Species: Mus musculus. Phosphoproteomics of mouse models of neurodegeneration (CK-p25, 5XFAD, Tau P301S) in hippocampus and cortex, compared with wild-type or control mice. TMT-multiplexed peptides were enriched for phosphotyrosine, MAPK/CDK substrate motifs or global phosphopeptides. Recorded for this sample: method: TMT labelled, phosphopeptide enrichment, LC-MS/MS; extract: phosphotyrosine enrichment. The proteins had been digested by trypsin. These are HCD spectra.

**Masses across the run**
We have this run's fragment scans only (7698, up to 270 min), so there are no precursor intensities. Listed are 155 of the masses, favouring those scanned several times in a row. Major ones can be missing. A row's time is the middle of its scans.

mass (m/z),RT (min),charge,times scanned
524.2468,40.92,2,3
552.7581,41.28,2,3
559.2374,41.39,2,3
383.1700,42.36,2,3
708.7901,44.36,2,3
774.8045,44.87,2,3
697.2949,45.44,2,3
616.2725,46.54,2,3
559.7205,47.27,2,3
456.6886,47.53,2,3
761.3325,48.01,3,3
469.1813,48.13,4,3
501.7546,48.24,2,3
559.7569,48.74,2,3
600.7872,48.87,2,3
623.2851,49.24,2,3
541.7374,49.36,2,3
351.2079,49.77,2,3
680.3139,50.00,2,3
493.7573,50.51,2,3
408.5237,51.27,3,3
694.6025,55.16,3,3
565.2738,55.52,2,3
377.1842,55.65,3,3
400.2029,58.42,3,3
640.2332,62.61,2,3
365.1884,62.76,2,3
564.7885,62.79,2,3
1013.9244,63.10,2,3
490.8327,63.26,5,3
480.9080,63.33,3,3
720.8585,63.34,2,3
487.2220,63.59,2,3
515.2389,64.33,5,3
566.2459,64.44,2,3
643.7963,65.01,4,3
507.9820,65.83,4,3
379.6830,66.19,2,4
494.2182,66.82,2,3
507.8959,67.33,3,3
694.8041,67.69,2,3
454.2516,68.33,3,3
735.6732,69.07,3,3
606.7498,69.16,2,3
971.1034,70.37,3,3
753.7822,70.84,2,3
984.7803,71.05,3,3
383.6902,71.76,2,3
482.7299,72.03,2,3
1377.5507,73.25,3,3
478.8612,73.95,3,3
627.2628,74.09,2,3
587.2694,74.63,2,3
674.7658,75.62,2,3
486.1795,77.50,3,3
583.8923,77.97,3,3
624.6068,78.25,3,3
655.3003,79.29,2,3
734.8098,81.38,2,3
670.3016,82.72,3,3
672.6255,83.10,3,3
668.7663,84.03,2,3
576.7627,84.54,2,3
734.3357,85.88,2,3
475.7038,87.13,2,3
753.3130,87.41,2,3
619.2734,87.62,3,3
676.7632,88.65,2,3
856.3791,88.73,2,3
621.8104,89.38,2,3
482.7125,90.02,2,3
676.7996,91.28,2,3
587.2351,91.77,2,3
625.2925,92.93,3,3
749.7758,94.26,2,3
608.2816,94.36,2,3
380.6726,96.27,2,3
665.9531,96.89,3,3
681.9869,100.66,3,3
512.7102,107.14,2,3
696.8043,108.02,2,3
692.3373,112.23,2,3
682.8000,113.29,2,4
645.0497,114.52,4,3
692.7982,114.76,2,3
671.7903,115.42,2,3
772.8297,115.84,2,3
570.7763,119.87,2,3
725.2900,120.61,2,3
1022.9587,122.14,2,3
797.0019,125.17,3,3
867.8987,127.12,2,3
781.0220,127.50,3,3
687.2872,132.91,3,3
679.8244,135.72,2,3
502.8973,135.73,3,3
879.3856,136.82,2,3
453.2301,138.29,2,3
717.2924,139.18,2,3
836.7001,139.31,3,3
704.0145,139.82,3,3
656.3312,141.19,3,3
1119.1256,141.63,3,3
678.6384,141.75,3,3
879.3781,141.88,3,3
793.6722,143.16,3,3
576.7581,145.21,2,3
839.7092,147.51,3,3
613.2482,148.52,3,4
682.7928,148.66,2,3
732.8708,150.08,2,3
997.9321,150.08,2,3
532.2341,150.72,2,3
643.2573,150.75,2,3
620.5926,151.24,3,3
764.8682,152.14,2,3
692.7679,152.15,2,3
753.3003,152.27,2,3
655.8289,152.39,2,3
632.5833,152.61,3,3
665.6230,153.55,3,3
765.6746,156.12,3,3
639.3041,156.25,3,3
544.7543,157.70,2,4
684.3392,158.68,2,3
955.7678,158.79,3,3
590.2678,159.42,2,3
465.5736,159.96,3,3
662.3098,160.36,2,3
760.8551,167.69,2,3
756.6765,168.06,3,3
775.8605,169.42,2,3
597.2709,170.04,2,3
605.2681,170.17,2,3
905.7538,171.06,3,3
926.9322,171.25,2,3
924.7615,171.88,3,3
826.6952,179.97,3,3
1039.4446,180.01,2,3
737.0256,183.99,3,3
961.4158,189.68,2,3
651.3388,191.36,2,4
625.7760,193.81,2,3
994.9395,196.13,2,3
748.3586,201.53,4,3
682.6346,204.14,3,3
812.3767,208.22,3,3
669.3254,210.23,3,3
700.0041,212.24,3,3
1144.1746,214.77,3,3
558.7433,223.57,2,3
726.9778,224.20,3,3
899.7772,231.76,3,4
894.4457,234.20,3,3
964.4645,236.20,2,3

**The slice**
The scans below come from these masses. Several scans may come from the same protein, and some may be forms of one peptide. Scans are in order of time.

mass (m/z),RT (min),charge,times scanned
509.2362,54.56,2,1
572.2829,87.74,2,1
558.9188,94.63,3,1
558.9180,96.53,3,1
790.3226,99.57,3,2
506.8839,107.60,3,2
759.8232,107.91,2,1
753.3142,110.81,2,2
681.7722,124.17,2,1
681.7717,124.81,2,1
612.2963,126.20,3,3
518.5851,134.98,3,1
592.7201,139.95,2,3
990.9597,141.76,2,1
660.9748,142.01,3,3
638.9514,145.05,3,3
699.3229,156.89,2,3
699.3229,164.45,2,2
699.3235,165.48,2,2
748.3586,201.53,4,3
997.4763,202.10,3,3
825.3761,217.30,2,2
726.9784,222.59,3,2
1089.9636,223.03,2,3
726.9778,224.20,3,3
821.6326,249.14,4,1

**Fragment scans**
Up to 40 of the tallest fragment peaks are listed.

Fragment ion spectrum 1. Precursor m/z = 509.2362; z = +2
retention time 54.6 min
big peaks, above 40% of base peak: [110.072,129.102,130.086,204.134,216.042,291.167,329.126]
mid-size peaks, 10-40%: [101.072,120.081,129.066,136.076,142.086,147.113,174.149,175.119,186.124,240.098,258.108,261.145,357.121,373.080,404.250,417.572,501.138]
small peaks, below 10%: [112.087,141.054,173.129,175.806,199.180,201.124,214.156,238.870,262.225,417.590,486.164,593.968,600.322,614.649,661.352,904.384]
Top candidate: LY[+79.9663]EQLSGK (0.99)
From: Phosphatidylethanolamine-binding protein 1 (Pebp1, P70296)
Peaks accounted for:
ion	m/z
imm Y(ph)	216.042
y1-H2O+	129.102
y3+	291.167
y2+	204.134
a2+	329.126
y1-NH3+	130.086
y1+	147.113
imm Q	101.072
b2+	357.121
y4+	404.250
y2-H2O+	186.124
int. Y[+79.9663]EQ	501.138
imm Y	136.076
b3+	486.164
y6+	661.352
y7+	904.384

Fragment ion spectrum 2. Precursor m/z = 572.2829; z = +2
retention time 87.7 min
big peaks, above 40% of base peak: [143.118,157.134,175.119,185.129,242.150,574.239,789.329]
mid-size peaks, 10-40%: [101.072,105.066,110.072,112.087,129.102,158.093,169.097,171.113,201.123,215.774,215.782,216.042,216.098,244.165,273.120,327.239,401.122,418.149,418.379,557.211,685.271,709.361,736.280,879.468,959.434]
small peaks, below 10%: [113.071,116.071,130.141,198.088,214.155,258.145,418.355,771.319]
Top candidate: LAGISQGVY[+79.9663]R (0.99)
From: Acyl-CoA dehydrogenase family member 11 (Acad11, Q80XL6)
Peaks accounted for:
ion	m/z
b3+	242.150
b2+	185.129
a2+	157.134
int. GI-CO	143.118
y6+	789.329
y4+	574.239
y1+	175.119
imm Y(ph)	216.042
y2-NH3+	401.122
y5-NH3+	685.271
imm Q	101.072
int. SQ	216.098
int. SQG	273.120
y2+	418.149
y8+	959.434
imm R-NH3	112.087
int. GI	171.113
y4-NH3+	557.211
int. IS	201.123
y1-NH3+	158.093
int. GIS	258.145
y6-H2O+	771.319
int. SQ-H2O	198.088
a3+	214.155

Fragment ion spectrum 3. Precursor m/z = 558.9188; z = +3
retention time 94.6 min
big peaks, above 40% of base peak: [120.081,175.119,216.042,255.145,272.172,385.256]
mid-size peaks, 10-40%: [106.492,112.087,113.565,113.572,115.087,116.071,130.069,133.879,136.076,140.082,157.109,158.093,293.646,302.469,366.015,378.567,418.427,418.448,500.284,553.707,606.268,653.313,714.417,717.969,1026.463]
Top candidate: RRNENY[+79.9663]FDDIPR (0.90)
From: Ankyrin repeat and sterile alpha motif domain containing 1B (Anks1b, S4R2H2)
Peaks accounted for:
ion	m/z
imm F	120.081
y1+	175.119
y3+	385.256
imm Y(ph)	216.042
y2-NH3+	255.145
y2+	272.172
imm Y	136.076
imm R-NH3	112.087
y4+	500.284
y1-NH3+	158.093
b5-NH3+	653.313
b2++	157.109

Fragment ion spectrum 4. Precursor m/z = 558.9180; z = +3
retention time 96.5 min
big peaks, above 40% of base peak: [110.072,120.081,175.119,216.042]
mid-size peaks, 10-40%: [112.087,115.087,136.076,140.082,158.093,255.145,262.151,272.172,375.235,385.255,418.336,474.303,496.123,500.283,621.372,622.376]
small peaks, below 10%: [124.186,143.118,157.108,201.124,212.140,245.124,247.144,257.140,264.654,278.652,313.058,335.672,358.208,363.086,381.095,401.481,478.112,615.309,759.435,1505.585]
The same precursor as scan 3, but 2 min later. Shared peaks include scan 3's b2++, y1+, y2+, y3+ and y4+.
Top candidate: RRNENY[+79.9663]FDDIPR (0.99)
From: Ankyrin repeat and sterile alpha motif domain containing 1B (Anks1b, S4R2H2)
Peaks accounted for:
ion	m/z
y1+	175.119
imm Y(ph)	216.042
imm F	120.081
y3+	385.255
y2+	272.172
imm R-NH3	112.087
y2-NH3+	255.145
imm Y	136.076
y1-NH3+	158.093
y4+	500.283
y5+	615.309
b5++	335.672
b4++	278.652
b2++	157.108

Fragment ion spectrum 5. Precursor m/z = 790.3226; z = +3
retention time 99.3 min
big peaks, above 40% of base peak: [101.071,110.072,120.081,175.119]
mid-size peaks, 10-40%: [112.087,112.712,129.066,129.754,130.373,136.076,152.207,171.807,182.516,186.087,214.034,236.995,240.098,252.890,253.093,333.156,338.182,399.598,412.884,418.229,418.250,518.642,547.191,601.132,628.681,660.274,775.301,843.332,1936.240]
Top candidate: TVHDM[+15.9949]DQFGQQQYDIY[+79.9663]ER (0.90)
From: Plakophilin-4 (Pkp4, Q68FH0)
Peaks accounted for:
ion	m/z
imm F	120.081
imm H	110.072
y1+	175.119
imm Q	101.071
b7+	843.332
y4+	660.274
imm Y	136.076
imm R-NH3	112.087
b3+	338.182
y3+	547.191
int. GQ	186.087
int. HD	253.093
int. QFG	333.156
y5+	775.301

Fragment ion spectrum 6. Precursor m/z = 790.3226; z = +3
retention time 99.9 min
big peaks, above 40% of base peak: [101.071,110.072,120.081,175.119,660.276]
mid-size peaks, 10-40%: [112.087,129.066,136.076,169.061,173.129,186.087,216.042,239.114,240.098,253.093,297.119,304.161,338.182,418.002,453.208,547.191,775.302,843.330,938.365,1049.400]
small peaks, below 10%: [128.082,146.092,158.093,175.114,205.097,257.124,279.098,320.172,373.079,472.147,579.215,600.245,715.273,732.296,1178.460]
The same precursor as scan 5. Recurring here: that scan's b3+, b7+, y1+, y3+, y4+ and y5+.
Top candidate: TVHDM[+15.9949]DQFGQQQYDIY[+79.9663]ER (0.99)
From: Plakophilin-4 (Pkp4, Q68FH0)
Peaks accounted for:
ion	m/z
imm F	120.081
imm Q	101.071
y1+	175.119
y4+	660.276
imm H	110.072
y5+	775.302
y3+	547.191
y6+	938.365
int. GQ	186.087
imm Y	136.076
b3+	338.182
int. HD	253.093
b7+	843.330
y7-NH3+	1049.400
imm Y(ph)	216.042
y2+	304.161
a2+	173.129
b4+	453.208
imm R-NH3	112.087
int. DIY[+79.9663]	472.147
y1-NH3+	158.093
int. FG	205.097
int. QQ	257.124
b6+	715.273
b5+	600.245
b3-H2O+	320.172
int. Y[+79.9663]E	373.079
int. YD	279.098

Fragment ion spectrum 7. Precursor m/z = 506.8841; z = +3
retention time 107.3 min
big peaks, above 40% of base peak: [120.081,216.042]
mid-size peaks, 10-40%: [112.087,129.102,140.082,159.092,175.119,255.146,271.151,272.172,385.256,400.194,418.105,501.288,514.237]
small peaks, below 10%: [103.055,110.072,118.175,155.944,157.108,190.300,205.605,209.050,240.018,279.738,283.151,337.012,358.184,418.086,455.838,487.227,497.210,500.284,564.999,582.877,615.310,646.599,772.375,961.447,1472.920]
Against scan 4, this peptide measures about 156.10 Da lighter. Recurring here: that scan's y1+, y2+, y3+, y4+ and y5+.
Top candidate: RNENY[+79.9663]FDDIPR (0.99)
From: Ankyrin repeat and sterile alpha motif domain containing 1B (Anks1b, S4R2H2)
Peaks accounted for:
ion	m/z
imm F	120.081
imm Y(ph)	216.042
y1+	175.119
b4+	514.237
y2+	272.172
y2-NH3+	255.146
y3+	385.256
b2+	271.151
imm R-NH3	112.087
b3+	400.194
y4+	500.284
b4-NH3+	497.210
y1-H2O+	157.108
y5+	615.310

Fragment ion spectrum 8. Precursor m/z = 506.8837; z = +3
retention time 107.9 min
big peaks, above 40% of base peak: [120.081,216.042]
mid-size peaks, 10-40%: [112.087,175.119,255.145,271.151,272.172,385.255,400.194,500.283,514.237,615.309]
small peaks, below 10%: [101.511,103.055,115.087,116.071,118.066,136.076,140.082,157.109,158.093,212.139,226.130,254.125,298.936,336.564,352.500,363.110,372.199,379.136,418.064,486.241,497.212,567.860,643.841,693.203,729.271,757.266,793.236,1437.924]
Same precursor as scan 7. Shared peaks include scan 7's b2+, b3+, b4+, y1+, y2+, y3+, y4+ and y5+.
Top candidate: RNENY[+79.9663]FDDIPR (0.99)
From: Ankyrin repeat and sterile alpha motif domain containing 1B (Anks1b, S4R2H2)
Peaks accounted for:
ion	m/z
imm F	120.081
imm Y(ph)	216.042
b4+	514.237
y2+	272.172
y1+	175.119
y3+	385.255
y2-NH3+	255.145
y5+	615.309
y4+	500.283
b3+	400.194
b2+	271.151
imm R-NH3	112.087
b5+	757.266
a5+	729.271
y1-H2O+	157.109
y1-NH3+	158.093
a4+	486.241
b2-NH3+	254.125
imm Y	136.076
a3+	372.199
b5++	379.136
b4-NH3+	497.212

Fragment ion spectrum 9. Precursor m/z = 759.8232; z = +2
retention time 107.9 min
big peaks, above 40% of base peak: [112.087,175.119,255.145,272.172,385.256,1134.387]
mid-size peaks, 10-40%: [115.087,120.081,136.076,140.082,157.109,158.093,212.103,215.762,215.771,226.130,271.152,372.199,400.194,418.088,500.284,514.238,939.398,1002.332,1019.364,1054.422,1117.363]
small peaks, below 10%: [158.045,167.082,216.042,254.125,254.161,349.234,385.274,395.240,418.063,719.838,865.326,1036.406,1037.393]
Same neutral mass as scan 7, at another charge. Shared peaks include that scan's b2+, b3+, b4+, y1+, y2+, y3+ and y4+.
Top candidate: RNENY[+79.9663]FDDIPR (0.99)
From: Ankyrin repeat and sterile alpha motif domain containing 1B (Anks1b, S4R2H2)
Peaks accounted for:
ion	m/z
y1+	175.119
y3+	385.256
y2-NH3+	255.145
y2+	272.172
imm R-NH3	112.087
b8+	1134.387
y4+	500.284
y1-H2O+	157.109
b7+	1019.364
b2+	271.152
imm F	120.081
b8-NH3+	1117.363
y1-NH3+	158.093
a3+	372.199
b3+	400.194
b7-NH3+	1002.332
imm Y	136.076
b4+	514.238
b2-NH3+	254.125
y2-H2O+	254.161
imm Y(ph)	216.042

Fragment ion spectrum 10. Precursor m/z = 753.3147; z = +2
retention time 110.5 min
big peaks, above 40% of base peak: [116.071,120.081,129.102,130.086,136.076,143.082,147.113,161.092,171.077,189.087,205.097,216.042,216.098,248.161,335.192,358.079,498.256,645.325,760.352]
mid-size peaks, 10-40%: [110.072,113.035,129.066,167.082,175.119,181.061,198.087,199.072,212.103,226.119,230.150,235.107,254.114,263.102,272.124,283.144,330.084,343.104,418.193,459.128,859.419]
Top candidate: STTNY[+79.9663]VDFYSTK (0.40) / STT[+79.9663]NYVDFYSTK (0.40) / ST[+79.9663]TNYVDFYSTK (0.10) / S[+79.9663]TTNYVDFYSTK (0.05)
Positional isomers that this scan does not fully resolve.
From: Plakophilin-4 (Pkp4, Q68FH0)
Peaks accounted for, taking the likeliest candidate:
ion	m/z
y1-H2O+	129.102
y3+	335.192
b2-H2O+	171.077
y1+	147.113
imm F	120.081
imm Y	136.076
imm Y(ph)	216.042
y1-NH3+	130.086
y4+	498.256
b2+	189.087
int. TN	216.098
a2+	161.092
y2+	248.161
y5+	645.325
int. NY[+79.9663]	358.079
y6+	760.352
int. TNY[+79.9663]	459.128
y7+	859.419
int. TN-H2O	198.087
int. NY[+79.9663]-CO	330.084
b3-H2O+	272.124
int. DF	263.102
int. Y[+79.9663]V	343.104
int. DF-CO	235.107
y2-H2O+	230.150

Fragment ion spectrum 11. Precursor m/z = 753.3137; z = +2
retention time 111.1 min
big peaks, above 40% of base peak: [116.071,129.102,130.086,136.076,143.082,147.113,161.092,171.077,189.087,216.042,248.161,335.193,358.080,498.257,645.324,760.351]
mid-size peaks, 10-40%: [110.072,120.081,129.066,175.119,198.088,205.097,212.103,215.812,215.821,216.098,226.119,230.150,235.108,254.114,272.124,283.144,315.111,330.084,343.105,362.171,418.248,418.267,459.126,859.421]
Top candidate: STTNY[+79.9663]VDFYSTK (0.40) / STT[+79.9663]NYVDFYSTK (0.40) / ST[+79.9663]TNYVDFYSTK (0.10) / S[+79.9663]TTNYVDFYSTK (0.05)
Positional isomers that this scan does not fully resolve.
From: Plakophilin-4 (Pkp4, Q68FH0)
Peaks accounted for, taking the likeliest candidate:
ion	m/z
y3+	335.193
b2-H2O+	171.077
y1+	147.113
y1-H2O+	129.102
imm Y	136.076
b2+	189.087
y2+	248.161
imm Y(ph)	216.042
y4+	498.257
y6+	760.351
y1-NH3+	130.086
int. NY[+79.9663]	358.080
y5+	645.324
a2+	161.092
int. TN	216.098
int. TNY[+79.9663]	459.126
imm F	120.081
y7+	859.421
b3-H2O+	272.124
int. TN-H2O	198.088
int. Y[+79.9663]V	343.105
int. VDF	362.171
int. Y[+79.9663]V-CO	315.111
y2-H2O+	230.150
int. NY[+79.9663]-CO	330.084

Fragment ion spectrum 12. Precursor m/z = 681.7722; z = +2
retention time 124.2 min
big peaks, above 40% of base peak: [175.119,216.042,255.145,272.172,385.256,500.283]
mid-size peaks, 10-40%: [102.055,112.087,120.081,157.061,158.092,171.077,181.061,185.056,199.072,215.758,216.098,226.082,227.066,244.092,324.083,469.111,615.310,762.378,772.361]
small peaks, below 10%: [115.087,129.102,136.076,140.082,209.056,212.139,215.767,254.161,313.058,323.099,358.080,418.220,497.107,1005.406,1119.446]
Compared with scan 8, this peptide measures about 156.10 Da lighter. The peaks in common include that scan's y1+, y2+, y3+, y4+ and y5+. Moved by the same mass: scan 8's b3+ to 244.092 (b2+ here).
Top candidate: NENY[+79.9663]FDDIPR (0.99)
From: Ankyrin repeat and sterile alpha motif domain containing 1B (Anks1b, S4R2H2)
Peaks accounted for:
ion	m/z
y2+	272.172
imm Y(ph)	216.042
y3+	385.256
y1+	175.119
y2-NH3+	255.145
y4+	500.283
imm E	102.055
a2+	216.098
b2-H2O+	226.082
y5+	615.310
y6+	762.378
b2+	244.092
b2-NH3+	227.066
imm F	120.081
imm R-NH3	112.087
y1-NH3+	158.092
int. NY[+79.9663]	358.080
y7+	1005.406
y8+	1119.446
imm Y	136.076
y2-H2O+	254.161

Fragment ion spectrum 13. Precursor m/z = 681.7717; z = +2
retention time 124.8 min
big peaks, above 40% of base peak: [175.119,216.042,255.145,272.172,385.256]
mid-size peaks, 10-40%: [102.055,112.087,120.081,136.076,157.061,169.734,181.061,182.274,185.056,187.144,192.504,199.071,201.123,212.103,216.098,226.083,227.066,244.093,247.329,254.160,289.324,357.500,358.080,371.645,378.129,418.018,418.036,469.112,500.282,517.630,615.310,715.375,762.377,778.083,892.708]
The same precursor as scan 12. Recurring here: that scan's b2+, y1+, y2+, y3+, y4+, y5+ and y6+.
Top candidate: NENY[+79.9663]FDDIPR (0.99)
From: Ankyrin repeat and sterile alpha motif domain containing 1B (Anks1b, S4R2H2)
Peaks accounted for:
ion	m/z
y2+	272.172
imm Y(ph)	216.042
y1+	175.119
y3+	385.256
y2-NH3+	255.145
a2+	216.098
imm E	102.055
b2+	244.093
y6+	762.377
y4+	500.282
y5+	615.310
b2-H2O+	226.083
imm F	120.081
int. FDD	378.129
imm R-NH3	112.087
b2-NH3+	227.066
imm Y	136.076
int. NY[+79.9663]	358.080
y2-H2O+	254.160

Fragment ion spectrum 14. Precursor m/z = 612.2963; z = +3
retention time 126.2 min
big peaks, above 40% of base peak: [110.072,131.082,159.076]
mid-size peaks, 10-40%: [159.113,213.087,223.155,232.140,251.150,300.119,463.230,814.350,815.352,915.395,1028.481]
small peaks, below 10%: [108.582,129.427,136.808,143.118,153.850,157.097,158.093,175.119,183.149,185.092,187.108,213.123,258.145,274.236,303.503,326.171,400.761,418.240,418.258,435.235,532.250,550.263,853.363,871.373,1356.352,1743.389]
Top candidate: SAVSPDLHITPIY[+79.9663]EGR (0.90)
From: Plakophilin-4 (Pkp4, Q68FH0)
Peaks accounted for:
ion	m/z
a2+	131.082
imm H	110.072
b2+	159.076
int. LH	251.150
y6+ 13C	815.352
y6+	814.350
int. PD	213.087
y2+	232.140
y7+	915.395
int. LH-CO	223.155
int. PDLH	463.230
int. SPD	300.119
y8+	1028.481
int. VS-CO	159.113
y1+	175.119
b3+	258.145
int. VS	187.108
int. PDL	326.171
y1-NH3+	158.093
int. SP	185.092
int. SP-CO	157.097

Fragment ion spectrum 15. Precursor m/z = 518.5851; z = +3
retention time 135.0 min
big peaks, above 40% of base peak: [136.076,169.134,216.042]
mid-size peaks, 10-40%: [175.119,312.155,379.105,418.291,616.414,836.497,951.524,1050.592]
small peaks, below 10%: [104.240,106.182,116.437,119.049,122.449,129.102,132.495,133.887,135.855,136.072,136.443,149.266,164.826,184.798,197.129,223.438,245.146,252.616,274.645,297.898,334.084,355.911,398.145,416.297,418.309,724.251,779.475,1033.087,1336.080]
Top candidate: YY[+79.9663]PVDGYSLLKR (0.80) / Y[+79.9663]YPVDGYSLLKR (0.20)
Positional isomers that this scan does not fully resolve.
From: Ankyrin repeat and sterile alpha motif domain containing 1B (Anks1b, S4R2H2)
Peaks accounted for, taking the likeliest candidate:
ion	m/z
imm Y(ph)	216.042
imm Y	136.076
int. PV-CO	169.134
y1+	175.119
a2+	379.105
y8+	951.524
y7+	836.497
y5+	616.414
int. PVD	312.155
y9+	1050.592
y3+	416.297
int. PV	197.129
y6+	779.475

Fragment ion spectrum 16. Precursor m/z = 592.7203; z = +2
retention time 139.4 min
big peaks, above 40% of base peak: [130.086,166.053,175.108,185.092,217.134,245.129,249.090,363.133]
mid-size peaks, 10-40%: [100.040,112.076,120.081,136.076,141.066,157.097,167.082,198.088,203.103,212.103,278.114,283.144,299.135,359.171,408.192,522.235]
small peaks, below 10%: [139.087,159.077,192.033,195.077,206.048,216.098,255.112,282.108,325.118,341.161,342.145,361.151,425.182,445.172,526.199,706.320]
Top candidate: TTNPFYNT[+79.9663]M[+15.9949] (0.95)
From: Protein phosphatase Slingshot homolog 2 (Ssh2, Q5SW75)
Peaks accounted for:
ion	m/z
b2-H2O+	185.092
y2-H3PO4+	249.090
y1+	166.053
int. PF	245.129
a2+	175.108
y3-H3PO4+	363.133
int. PF-CO	217.134
b2+	203.103
imm F	120.081
imm Y	136.076
b3-H2O+	299.135
int. NPFY	522.235
int. NPF	359.171
int. PFY	408.192
int. TN-H2O	198.088
int. YN	278.114
int. NP	212.103
y4-H3PO4+	526.199
int. TN	216.098
int. FYN	425.182
b6-H2O+	706.320

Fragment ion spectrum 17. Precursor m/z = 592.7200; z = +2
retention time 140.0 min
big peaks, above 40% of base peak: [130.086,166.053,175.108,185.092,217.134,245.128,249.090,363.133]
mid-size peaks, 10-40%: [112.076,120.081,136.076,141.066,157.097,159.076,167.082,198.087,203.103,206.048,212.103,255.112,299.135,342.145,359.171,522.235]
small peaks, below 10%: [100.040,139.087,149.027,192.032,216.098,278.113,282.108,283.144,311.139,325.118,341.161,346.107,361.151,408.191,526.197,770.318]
Top candidate: TTNPFYNT[+79.9663]M[+15.9949] (0.95)
From: Protein phosphatase Slingshot homolog 2 (Ssh2, Q5SW75)
Peaks accounted for:
ion	m/z
b2-H2O+	185.092
y2-H3PO4+	249.090
int. PF	245.128
y1+	166.053
int. PF-CO	217.134
a2+	175.108
y3-H3PO4+	363.133
b2+	203.103
imm F	120.081
imm Y	136.076
b3-H2O+	299.135
int. NPF	359.171
int. NPFY	522.235
int. NP	212.103
int. TN-H2O	198.087
int. PFY	408.191
int. FY-CO	283.144
int. YN	278.113
y4-H3PO4+	526.197
y6-H3PO4+	770.318
int. TN	216.098
int. FY	311.139

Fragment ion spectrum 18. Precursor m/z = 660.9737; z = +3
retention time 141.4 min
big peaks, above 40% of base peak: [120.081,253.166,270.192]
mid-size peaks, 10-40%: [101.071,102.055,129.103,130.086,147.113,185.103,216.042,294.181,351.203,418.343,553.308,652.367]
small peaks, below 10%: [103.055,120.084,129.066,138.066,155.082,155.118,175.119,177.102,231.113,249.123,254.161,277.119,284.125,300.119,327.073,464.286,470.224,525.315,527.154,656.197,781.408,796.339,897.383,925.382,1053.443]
Top candidate: IRPGEY[+79.9663]EQFESTIGFK (0.99)
From: Band 4.1-like protein 1 (Epb41l1, Q9Z2H5)
Peaks accounted for:
ion	m/z
imm F	120.081
b2-NH3+	253.166
b2+	270.192
imm Y(ph)	216.042
y3+	351.203
y1-H2O+	129.103
y1+	147.113
imm E	102.055
b5+	553.308
imm Q	101.071
y1-NH3+	130.086
y2+	294.181
y6+	652.367
b7+	925.382
y7+	781.408
y4+	464.286
a5+	525.315
a7+	897.383
int. PG	155.082
int. FE-CO	249.123
b3-H2O++	175.119
int. PGEY[+79.9663]E	656.197
int. RP	254.161
b6+	796.339
int. FE	277.119
b8+	1053.443
int. PGEY[+79.9663]	527.154
int. PGE	284.125

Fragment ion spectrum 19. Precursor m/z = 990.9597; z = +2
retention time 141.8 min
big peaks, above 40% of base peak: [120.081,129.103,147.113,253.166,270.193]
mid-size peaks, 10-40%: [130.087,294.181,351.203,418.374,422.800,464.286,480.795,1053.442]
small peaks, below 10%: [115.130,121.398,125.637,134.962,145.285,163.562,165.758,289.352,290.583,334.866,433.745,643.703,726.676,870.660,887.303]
The same neutral mass as scan 18, in a different charge state and at about the same time. Recurring here: that scan's b2+, b8+, y1+, y2+, y3+ and y4+.
Top candidate: IRPGEY[+79.9663]EQFESTIGFK (0.85)
From: Band 4.1-like protein 1 (Epb41l1, Q9Z2H5)
Peaks accounted for:
ion	m/z
imm F	120.081
b2-NH3+	253.166
y1+	147.113
y1-H2O+	129.103
b2+	270.193
y3+	351.203
y1-NH3+	130.087
y2+	294.181
b8+	1053.442
y4+	464.286

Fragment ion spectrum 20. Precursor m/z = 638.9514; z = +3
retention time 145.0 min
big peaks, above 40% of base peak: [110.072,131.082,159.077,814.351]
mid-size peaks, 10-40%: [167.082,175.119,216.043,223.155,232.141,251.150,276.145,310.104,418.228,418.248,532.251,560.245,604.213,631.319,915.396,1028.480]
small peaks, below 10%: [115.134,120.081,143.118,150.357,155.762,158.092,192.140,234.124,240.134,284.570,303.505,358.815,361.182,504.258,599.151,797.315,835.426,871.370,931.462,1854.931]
Relative to scan 14, this peptide measures about 79.97 Da heavier. The peaks in common include scan 14's b2+, y1+, y2+, y6+, y7+ and y8+.
Top candidate: SAVS[+79.9663]PDLHITPIY[+79.9663]EGR (0.98)
From: Plakophilin-4 (Pkp4, Q68FH0)
Peaks accounted for:
ion	m/z
a2+	131.082
imm H	110.072
y6+	814.351
b2+	159.077
y2+	232.141
int. LH	251.150
y7+	915.396
y8+	1028.480
int. LH-CO	223.155
imm Y(ph)	216.043
y4+	604.213
y1+	175.119
y1-NH3+	158.092
b3-H2O+	240.134
y3+	361.182

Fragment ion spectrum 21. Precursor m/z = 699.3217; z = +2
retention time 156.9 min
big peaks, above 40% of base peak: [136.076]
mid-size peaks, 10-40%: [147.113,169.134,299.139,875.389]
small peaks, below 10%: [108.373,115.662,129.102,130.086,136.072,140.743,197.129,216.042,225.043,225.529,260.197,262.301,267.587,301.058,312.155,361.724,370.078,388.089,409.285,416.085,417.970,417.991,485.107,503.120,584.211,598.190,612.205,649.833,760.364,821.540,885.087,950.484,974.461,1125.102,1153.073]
Top candidate: YYPVDGY[+79.9663]SLLK (0.98)
From: Ankyrin repeat and sterile alpha motif domain containing 1B (Anks1b, S4R2H2)
Peaks accounted for:
ion	m/z
imm Y	136.076
int. PV-CO	169.134
a2+	299.139
y7+	875.389
y1+	147.113
y2+	260.197
imm Y(ph)	216.042
int. DGY[+79.9663]	416.085
y1-H2O+	129.102
y1-NH3+	130.086
y6+	760.364
int. PV	197.129
int. PVD	312.155
int. PVDGY[+79.9663]	612.205
int. GY[+79.9663]S	388.089
int. GY[+79.9663]S-H2O	370.078
int. DGY[+79.9663]S	503.120
y8+	974.461
int. GY[+79.9663]	301.058

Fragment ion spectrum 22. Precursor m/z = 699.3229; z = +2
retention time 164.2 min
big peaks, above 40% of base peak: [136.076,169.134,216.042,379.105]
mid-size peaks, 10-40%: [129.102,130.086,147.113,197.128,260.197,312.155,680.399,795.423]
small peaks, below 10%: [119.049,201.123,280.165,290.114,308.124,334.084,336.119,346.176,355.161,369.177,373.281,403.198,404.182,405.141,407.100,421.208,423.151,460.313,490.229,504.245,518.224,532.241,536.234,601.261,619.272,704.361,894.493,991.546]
Top candidate: YY[+79.9663]PVDGYSLLK (0.70) / Y[+79.9663]YPVDGYSLLK (0.25)
Positional isomers that this scan does not fully resolve.
From: Ankyrin repeat and sterile alpha motif domain containing 1B (Anks1b, S4R2H2)
Peaks accounted for, taking the likeliest candidate:
ion	m/z
imm Y(ph)	216.042
imm Y	136.076
int. PV-CO	169.134
a2+	379.105
y1+	147.113
y7+	795.423
y1-H2O+	129.102
y2+	260.197
y1-NH3+	130.086
int. PVD	312.155
int. PV	197.128
y6+	680.399
y9+	991.546
y4+	460.313
y8+	894.493
int. DGY	336.119
b2+	407.100
int. GYS-H2O	290.114
int. PVDG	369.177
y3+	373.281
int. DGYS	423.151
int. SL	201.123
int. GYS	308.124
int. PVDGY	532.241
int. PVDGYS	619.272
int. GYSL	421.208

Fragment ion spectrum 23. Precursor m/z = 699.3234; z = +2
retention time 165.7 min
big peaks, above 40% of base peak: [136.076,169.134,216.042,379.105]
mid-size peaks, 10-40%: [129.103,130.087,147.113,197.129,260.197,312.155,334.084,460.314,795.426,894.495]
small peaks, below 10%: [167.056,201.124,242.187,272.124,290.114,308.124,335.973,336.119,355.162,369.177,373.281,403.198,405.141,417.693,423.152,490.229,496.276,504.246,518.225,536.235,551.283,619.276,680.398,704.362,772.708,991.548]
Top candidate: YY[+79.9663]PVDGYSLLK (0.60) / Y[+79.9663]YPVDGYSLLK (0.35)
Positional isomers that this scan does not fully resolve.
From: Ankyrin repeat and sterile alpha motif domain containing 1B (Anks1b, S4R2H2)
Peaks accounted for, taking the likeliest candidate:
ion	m/z
imm Y	136.076
imm Y(ph)	216.042
int. PV-CO	169.134
a2+	379.105
y7+	795.426
y1+	147.113
int. PVD	312.155
y2+	260.197
y1-H2O+	129.103
int. PV	197.129
y4+	460.314
y1-NH3+	130.087
y8+	894.495
y6+	680.398
int. DGYS	423.152
y9+	991.548
int. PVDG	369.177
y3+	373.281
int. GYS-H2O	290.114
int. DGY	336.119
int. SL	201.124
int. GYS	308.124
int. VDG	272.124
y2-H2O+	242.187
int. PVDGYS	619.276
y9++	496.276

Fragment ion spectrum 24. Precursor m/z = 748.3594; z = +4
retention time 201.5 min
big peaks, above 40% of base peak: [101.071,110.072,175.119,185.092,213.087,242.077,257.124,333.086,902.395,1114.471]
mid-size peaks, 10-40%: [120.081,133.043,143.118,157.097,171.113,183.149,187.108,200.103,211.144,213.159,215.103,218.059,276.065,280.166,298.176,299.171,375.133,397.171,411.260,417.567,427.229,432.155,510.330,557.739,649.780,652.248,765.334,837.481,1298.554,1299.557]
Top candidate: VAQQPLSLVGC[+57.0215]DVLPDPSPDHLY[+79.9663]SFR (0.90)
From: Actin filament-associated protein 1-like 2 (Afap1l2, Q5DTU0)
Peaks accounted for:
ion	m/z
y6+	902.395
int. GC[+57.0215]D	333.086
imm Q	101.071
y1+	175.119
imm H	110.072
y8+	1114.471
y5+	765.334
y8++	557.739
b4+	427.229
int. PLS	298.176
int. PLS-H2O	280.166
b3+	299.171
y4+	652.248
int. VGC[+57.0215]D	432.155
int. C[+57.0215]DV	375.133
a2+	143.118
imm C(cam)	133.043
b2+	171.113
y10++	649.780
b8+	837.481
y10+ 13C	1299.557
int. PDPS	397.171
int. PLSL	411.260
int. PLSLV	510.330
imm F	120.081
y10+	1298.554

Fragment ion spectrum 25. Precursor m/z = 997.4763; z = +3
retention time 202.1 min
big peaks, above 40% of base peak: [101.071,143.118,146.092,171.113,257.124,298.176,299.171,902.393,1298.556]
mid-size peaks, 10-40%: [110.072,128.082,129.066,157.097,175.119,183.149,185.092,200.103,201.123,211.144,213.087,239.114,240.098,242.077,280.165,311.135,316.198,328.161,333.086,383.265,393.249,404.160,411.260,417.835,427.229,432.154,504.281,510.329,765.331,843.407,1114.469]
Same neutral mass as scan 24, at another charge. Shared peaks include scan 24's b2+, b3+, b4+, y1+, y5+, y6+, y8+ and y10+.
Top candidate: VAQQPLSLVGC[+57.0215]DVLPDPSPDHLY[+79.9663]SFR (0.90)
From: Actin filament-associated protein 1-like 2 (Afap1l2, Q5DTU0)
Peaks accounted for:
ion	m/z
imm Q	101.071
b3+	299.171
int. PLS	298.176
y6+	902.393
a2+	143.118
b2+	171.113
y10+	1298.556
int. GC[+57.0215]D	333.086
int. VGC[+57.0215]D	432.154
int. PLS-H2O	280.165
y1+	175.119
int. PLSL	411.260
y8+	1114.469
b4+	427.229
int. AQQ	328.161
y5+	765.331
imm H	110.072
int. PLSLV	510.329

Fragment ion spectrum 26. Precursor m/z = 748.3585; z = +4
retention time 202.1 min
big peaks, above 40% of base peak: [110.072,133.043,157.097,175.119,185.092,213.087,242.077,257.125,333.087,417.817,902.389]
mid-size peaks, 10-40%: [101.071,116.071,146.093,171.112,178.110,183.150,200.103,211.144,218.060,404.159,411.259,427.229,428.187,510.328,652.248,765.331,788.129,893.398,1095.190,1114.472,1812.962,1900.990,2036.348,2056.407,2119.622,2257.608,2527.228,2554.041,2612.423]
Same neutral mass as scan 25, at another charge and at about the same time. Shared peaks include scan 25's b2+, b4+, y1+, y5+, y6+ and y8+.
Top candidate: VAQQPLSLVGC[+57.0215]DVLPDPSPDHLY[+79.9663]SFR (0.90)
From: Actin filament-associated protein 1-like 2 (Afap1l2, Q5DTU0)
Peaks accounted for:
ion	m/z
int. GC[+57.0215]D	333.087
y6+	902.389
imm H	110.072
y1+	175.119
imm C(cam)	133.043
y5+	765.331
int. PLSL	411.259
y8+	1114.472
imm Q	101.071
b4+	427.229
int. PLSLV	510.328
b2+	171.112
y4+	652.248

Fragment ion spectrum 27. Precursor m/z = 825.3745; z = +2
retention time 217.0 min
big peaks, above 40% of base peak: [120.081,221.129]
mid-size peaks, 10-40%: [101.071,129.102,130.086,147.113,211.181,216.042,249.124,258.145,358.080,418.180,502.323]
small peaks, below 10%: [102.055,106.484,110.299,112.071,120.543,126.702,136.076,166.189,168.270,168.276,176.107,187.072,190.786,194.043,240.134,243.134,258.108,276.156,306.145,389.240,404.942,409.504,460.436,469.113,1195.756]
Top candidate: TFGENY[+79.9663]VQELLEK (0.99)
From: Pyridoxal phosphate homeostasis protein (Plpbp, Q9Z2Y8)
Peaks accounted for:
ion	m/z
a2+	221.129
imm F	120.081
imm Y(ph)	216.042
y1-H2O+	129.102
y2-H2O+	258.145
b2+	249.124
y1+	147.113
y4+	502.323
y1-NH3+	130.086
imm Q	101.071
int. NY[+79.9663]	358.080
imm Y	136.076
y2+	276.156
int. QE	258.108
imm E	102.055
b3+	306.145
int. EL	243.134
y3+	389.240
int. GE	187.072

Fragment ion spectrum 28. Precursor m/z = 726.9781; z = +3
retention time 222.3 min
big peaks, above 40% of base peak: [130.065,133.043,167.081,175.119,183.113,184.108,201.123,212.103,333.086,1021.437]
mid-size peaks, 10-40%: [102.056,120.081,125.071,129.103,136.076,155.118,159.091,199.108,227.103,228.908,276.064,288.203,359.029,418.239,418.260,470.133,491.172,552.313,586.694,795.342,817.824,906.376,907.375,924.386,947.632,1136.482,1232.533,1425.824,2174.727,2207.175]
Top candidate: EVC[+57.0215]DGWSLPNPEY[+79.9663]YTLR (0.90)
From: Engulfment and cell motility protein 2 (Elmo2, Q8BHL5)
Peaks accounted for:
ion	m/z
y1+	175.119
imm C(cam)	133.043
int. C[+57.0215]DG	333.086
y7+	1021.437
a2+	201.123
int. PEY[+79.9663]	470.133
imm W	159.091
a1+	102.056
y4+	552.313
y5+	795.342
y6+	924.386
y9+	1232.533
y2+	288.203
y6-H2O+	906.376
imm Y	136.076

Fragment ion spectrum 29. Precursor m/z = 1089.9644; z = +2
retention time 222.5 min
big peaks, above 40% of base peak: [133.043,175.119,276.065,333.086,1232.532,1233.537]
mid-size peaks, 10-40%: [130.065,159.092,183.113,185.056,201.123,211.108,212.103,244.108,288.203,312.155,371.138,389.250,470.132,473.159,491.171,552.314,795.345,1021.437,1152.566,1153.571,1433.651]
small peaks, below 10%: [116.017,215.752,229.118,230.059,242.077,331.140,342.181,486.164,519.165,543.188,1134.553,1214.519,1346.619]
The same neutral mass as scan 28, in a different charge state and at about the same time. Shared peaks include scan 28's y1+, y2+, y4+, y5+, y7+ and y9+.
Top candidate: EVC[+57.0215]DGWSLPNPEY[+79.9663]YTLR (0.98)
From: Engulfment and cell motility protein 2 (Elmo2, Q8BHL5)
Peaks accounted for:
ion	m/z
imm C(cam)	133.043
int. C[+57.0215]DG	333.086
y9+ 13C	1233.537
y9+	1232.532
y1+	175.119
imm W	159.092
a2+	201.123
y7+	1021.437
b3-H2O+	371.138
int. PEY[+79.9663]	470.132
b2-H2O+	211.108
y4+	552.314
y5+	795.345
y3+	389.250
y2+	288.203
b5-H2O+	543.188
b2+	229.118
b4-H2O+	486.164
int. C[+57.0215]DGW	519.165
y9-H2O+	1214.519
int. GWS	331.140

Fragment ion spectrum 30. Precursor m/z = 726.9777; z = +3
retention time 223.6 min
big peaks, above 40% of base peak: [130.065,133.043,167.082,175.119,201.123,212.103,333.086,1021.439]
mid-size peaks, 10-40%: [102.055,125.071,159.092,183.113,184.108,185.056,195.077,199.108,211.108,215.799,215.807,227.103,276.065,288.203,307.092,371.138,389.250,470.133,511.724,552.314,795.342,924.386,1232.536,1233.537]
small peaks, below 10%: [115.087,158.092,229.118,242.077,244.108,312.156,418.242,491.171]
The same precursor as scan 28. Shared peaks include scan 28's y1+, y2+, y4+, y5+, y6+, y7+ and y9+.
Top candidate: EVC[+57.0215]DGWSLPNPEY[+79.9663]YTLR (0.95)
From: Engulfment and cell motility protein 2 (Elmo2, Q8BHL5)
Peaks accounted for:
ion	m/z
imm C(cam)	133.043
y7+	1021.439
int. C[+57.0215]DG	333.086
y1+	175.119
a2+	201.123
y5+	795.342
imm W	159.092
int. PEY[+79.9663]	470.133
y2+	288.203
b2-H2O+	211.108
y6+	924.386
b3-H2O+	371.138
y3+	389.250
y9+ 13C	1233.537
y9+	1232.536
a1+	102.055
y4+	552.314
y1-NH3+	158.092
b2+	229.118

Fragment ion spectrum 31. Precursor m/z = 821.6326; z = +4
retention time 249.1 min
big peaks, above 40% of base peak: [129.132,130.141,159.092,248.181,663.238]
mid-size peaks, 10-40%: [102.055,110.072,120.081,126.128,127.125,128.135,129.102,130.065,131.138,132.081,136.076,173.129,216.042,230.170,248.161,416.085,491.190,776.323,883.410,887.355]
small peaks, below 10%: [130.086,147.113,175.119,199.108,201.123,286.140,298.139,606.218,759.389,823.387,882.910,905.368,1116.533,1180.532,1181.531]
Top candidate: M[+15.9949]RPIGHDGYHPTSVAEWLDSIELGDY[+79.9663]TK (0.85)
From: Ankyrin repeat and sterile alpha motif domain containing 1B (Anks1b, S4R2H2)
Peaks accounted for:
ion	m/z
imm W	159.092
y5+	663.238
imm H	110.072
imm Y(ph)	216.042
y1-H2O+	129.102
y6+	776.323
y3+	491.190
int. GDY[+79.9663]	416.085
imm E	102.055
y7-H2O+	887.355
imm Y	136.076
b16++ 13C	883.410
y2+	248.161
b16++	882.910
y4+	606.218
b10-CH4SO+	1116.533
y1+	147.113
b10+ 13C	1181.531
y7+	905.368
b10+	1180.532
y1-NH3+	130.086
int. PTS	286.140
b7-CH4SO+	759.389
b7+	823.387

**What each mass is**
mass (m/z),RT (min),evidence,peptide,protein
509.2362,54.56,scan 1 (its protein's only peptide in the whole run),LY[+79.9663]EQLSGK,Pebp1 (rests on one peptide)
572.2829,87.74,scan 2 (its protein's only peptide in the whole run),LAGISQGVY[+79.9663]R,Acad11 (rests on one peptide)
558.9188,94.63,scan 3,RRNENY[+79.9663]FDDIPR,Anks1b
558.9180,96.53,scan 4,RRNENY[+79.9663]FDDIPR,Anks1b
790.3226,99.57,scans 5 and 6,TVHDM[+15.9949]DQFGQQQYDIY[+79.9663]ER,Pkp4
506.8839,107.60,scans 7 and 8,RNENY[+79.9663]FDDIPR,Anks1b
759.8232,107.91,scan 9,RNENY[+79.9663]FDDIPR,Anks1b
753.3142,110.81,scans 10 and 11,STTNY[+79.9663]VDFYSTK (site uncertain),Pkp4
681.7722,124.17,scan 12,NENY[+79.9663]FDDIPR,Anks1b
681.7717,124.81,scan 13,NENY[+79.9663]FDDIPR,Anks1b
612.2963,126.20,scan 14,SAVSPDLHITPIY[+79.9663]EGR,Pkp4
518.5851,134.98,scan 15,YY[+79.9663]PVDGYSLLKR (site uncertain),Anks1b
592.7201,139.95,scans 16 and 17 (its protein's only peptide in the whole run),TTNPFYNT[+79.9663]M[+15.9949],Ssh2 (rests on one peptide)
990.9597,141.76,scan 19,IRPGEY[+79.9663]EQFESTIGFK,Epb41l1
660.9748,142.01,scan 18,IRPGEY[+79.9663]EQFESTIGFK,Epb41l1
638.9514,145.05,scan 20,SAVS[+79.9663]PDLHITPIY[+79.9663]EGR,Pkp4
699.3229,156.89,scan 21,YYPVDGY[+79.9663]SLLK,Anks1b
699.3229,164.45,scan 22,YY[+79.9663]PVDGYSLLK (site uncertain),Anks1b
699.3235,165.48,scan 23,YY[+79.9663]PVDGYSLLK (site uncertain),Anks1b
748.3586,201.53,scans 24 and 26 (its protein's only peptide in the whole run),VAQQPLSLVGC[+57.0215]DVLPDPSPDHLY[+79.9663]SFR,Afap1l2 (rests on one peptide)
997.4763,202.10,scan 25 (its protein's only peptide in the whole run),VAQQPLSLVGC[+57.0215]DVLPDPSPDHLY[+79.9663]SFR,Afap1l2 (rests on one peptide)
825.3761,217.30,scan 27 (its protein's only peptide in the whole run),TFGENY[+79.9663]VQELLEK,Plpbp (rests on one peptide)
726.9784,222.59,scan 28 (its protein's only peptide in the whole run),EVC[+57.0215]DGWSLPNPEY[+79.9663]YTLR,Elmo2 (rests on one peptide)
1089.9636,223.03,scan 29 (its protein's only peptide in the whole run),EVC[+57.0215]DGWSLPNPEY[+79.9663]YTLR,Elmo2 (rests on one peptide)
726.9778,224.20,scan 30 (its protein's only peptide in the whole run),EVC[+57.0215]DGWSLPNPEY[+79.9663]YTLR,Elmo2 (rests on one peptide)
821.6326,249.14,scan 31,M[+15.9949]RPIGHDGYHPTSVAEWLDSIELGDY[+79.9663]TK,Anks1b

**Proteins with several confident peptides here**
- Scans 3, 4, 7, 8, 9, 12, 13, 15, 21, 22, 23 and 31: 6 peptides of Ankyrin repeat and sterile alpha motif domain containing 1B (Anks1b, S4R2H2). These scans cover residues 14-25, 102-129 and 228-239 of its 511 residues.
- Scans 5, 6, 10, 11, 14 and 20: 3 peptides of Plakophilin-4 (Pkp4, Q68FH0). These scans cover residues 356-373, 402-417 and 1162-1173 of its 1190 residues.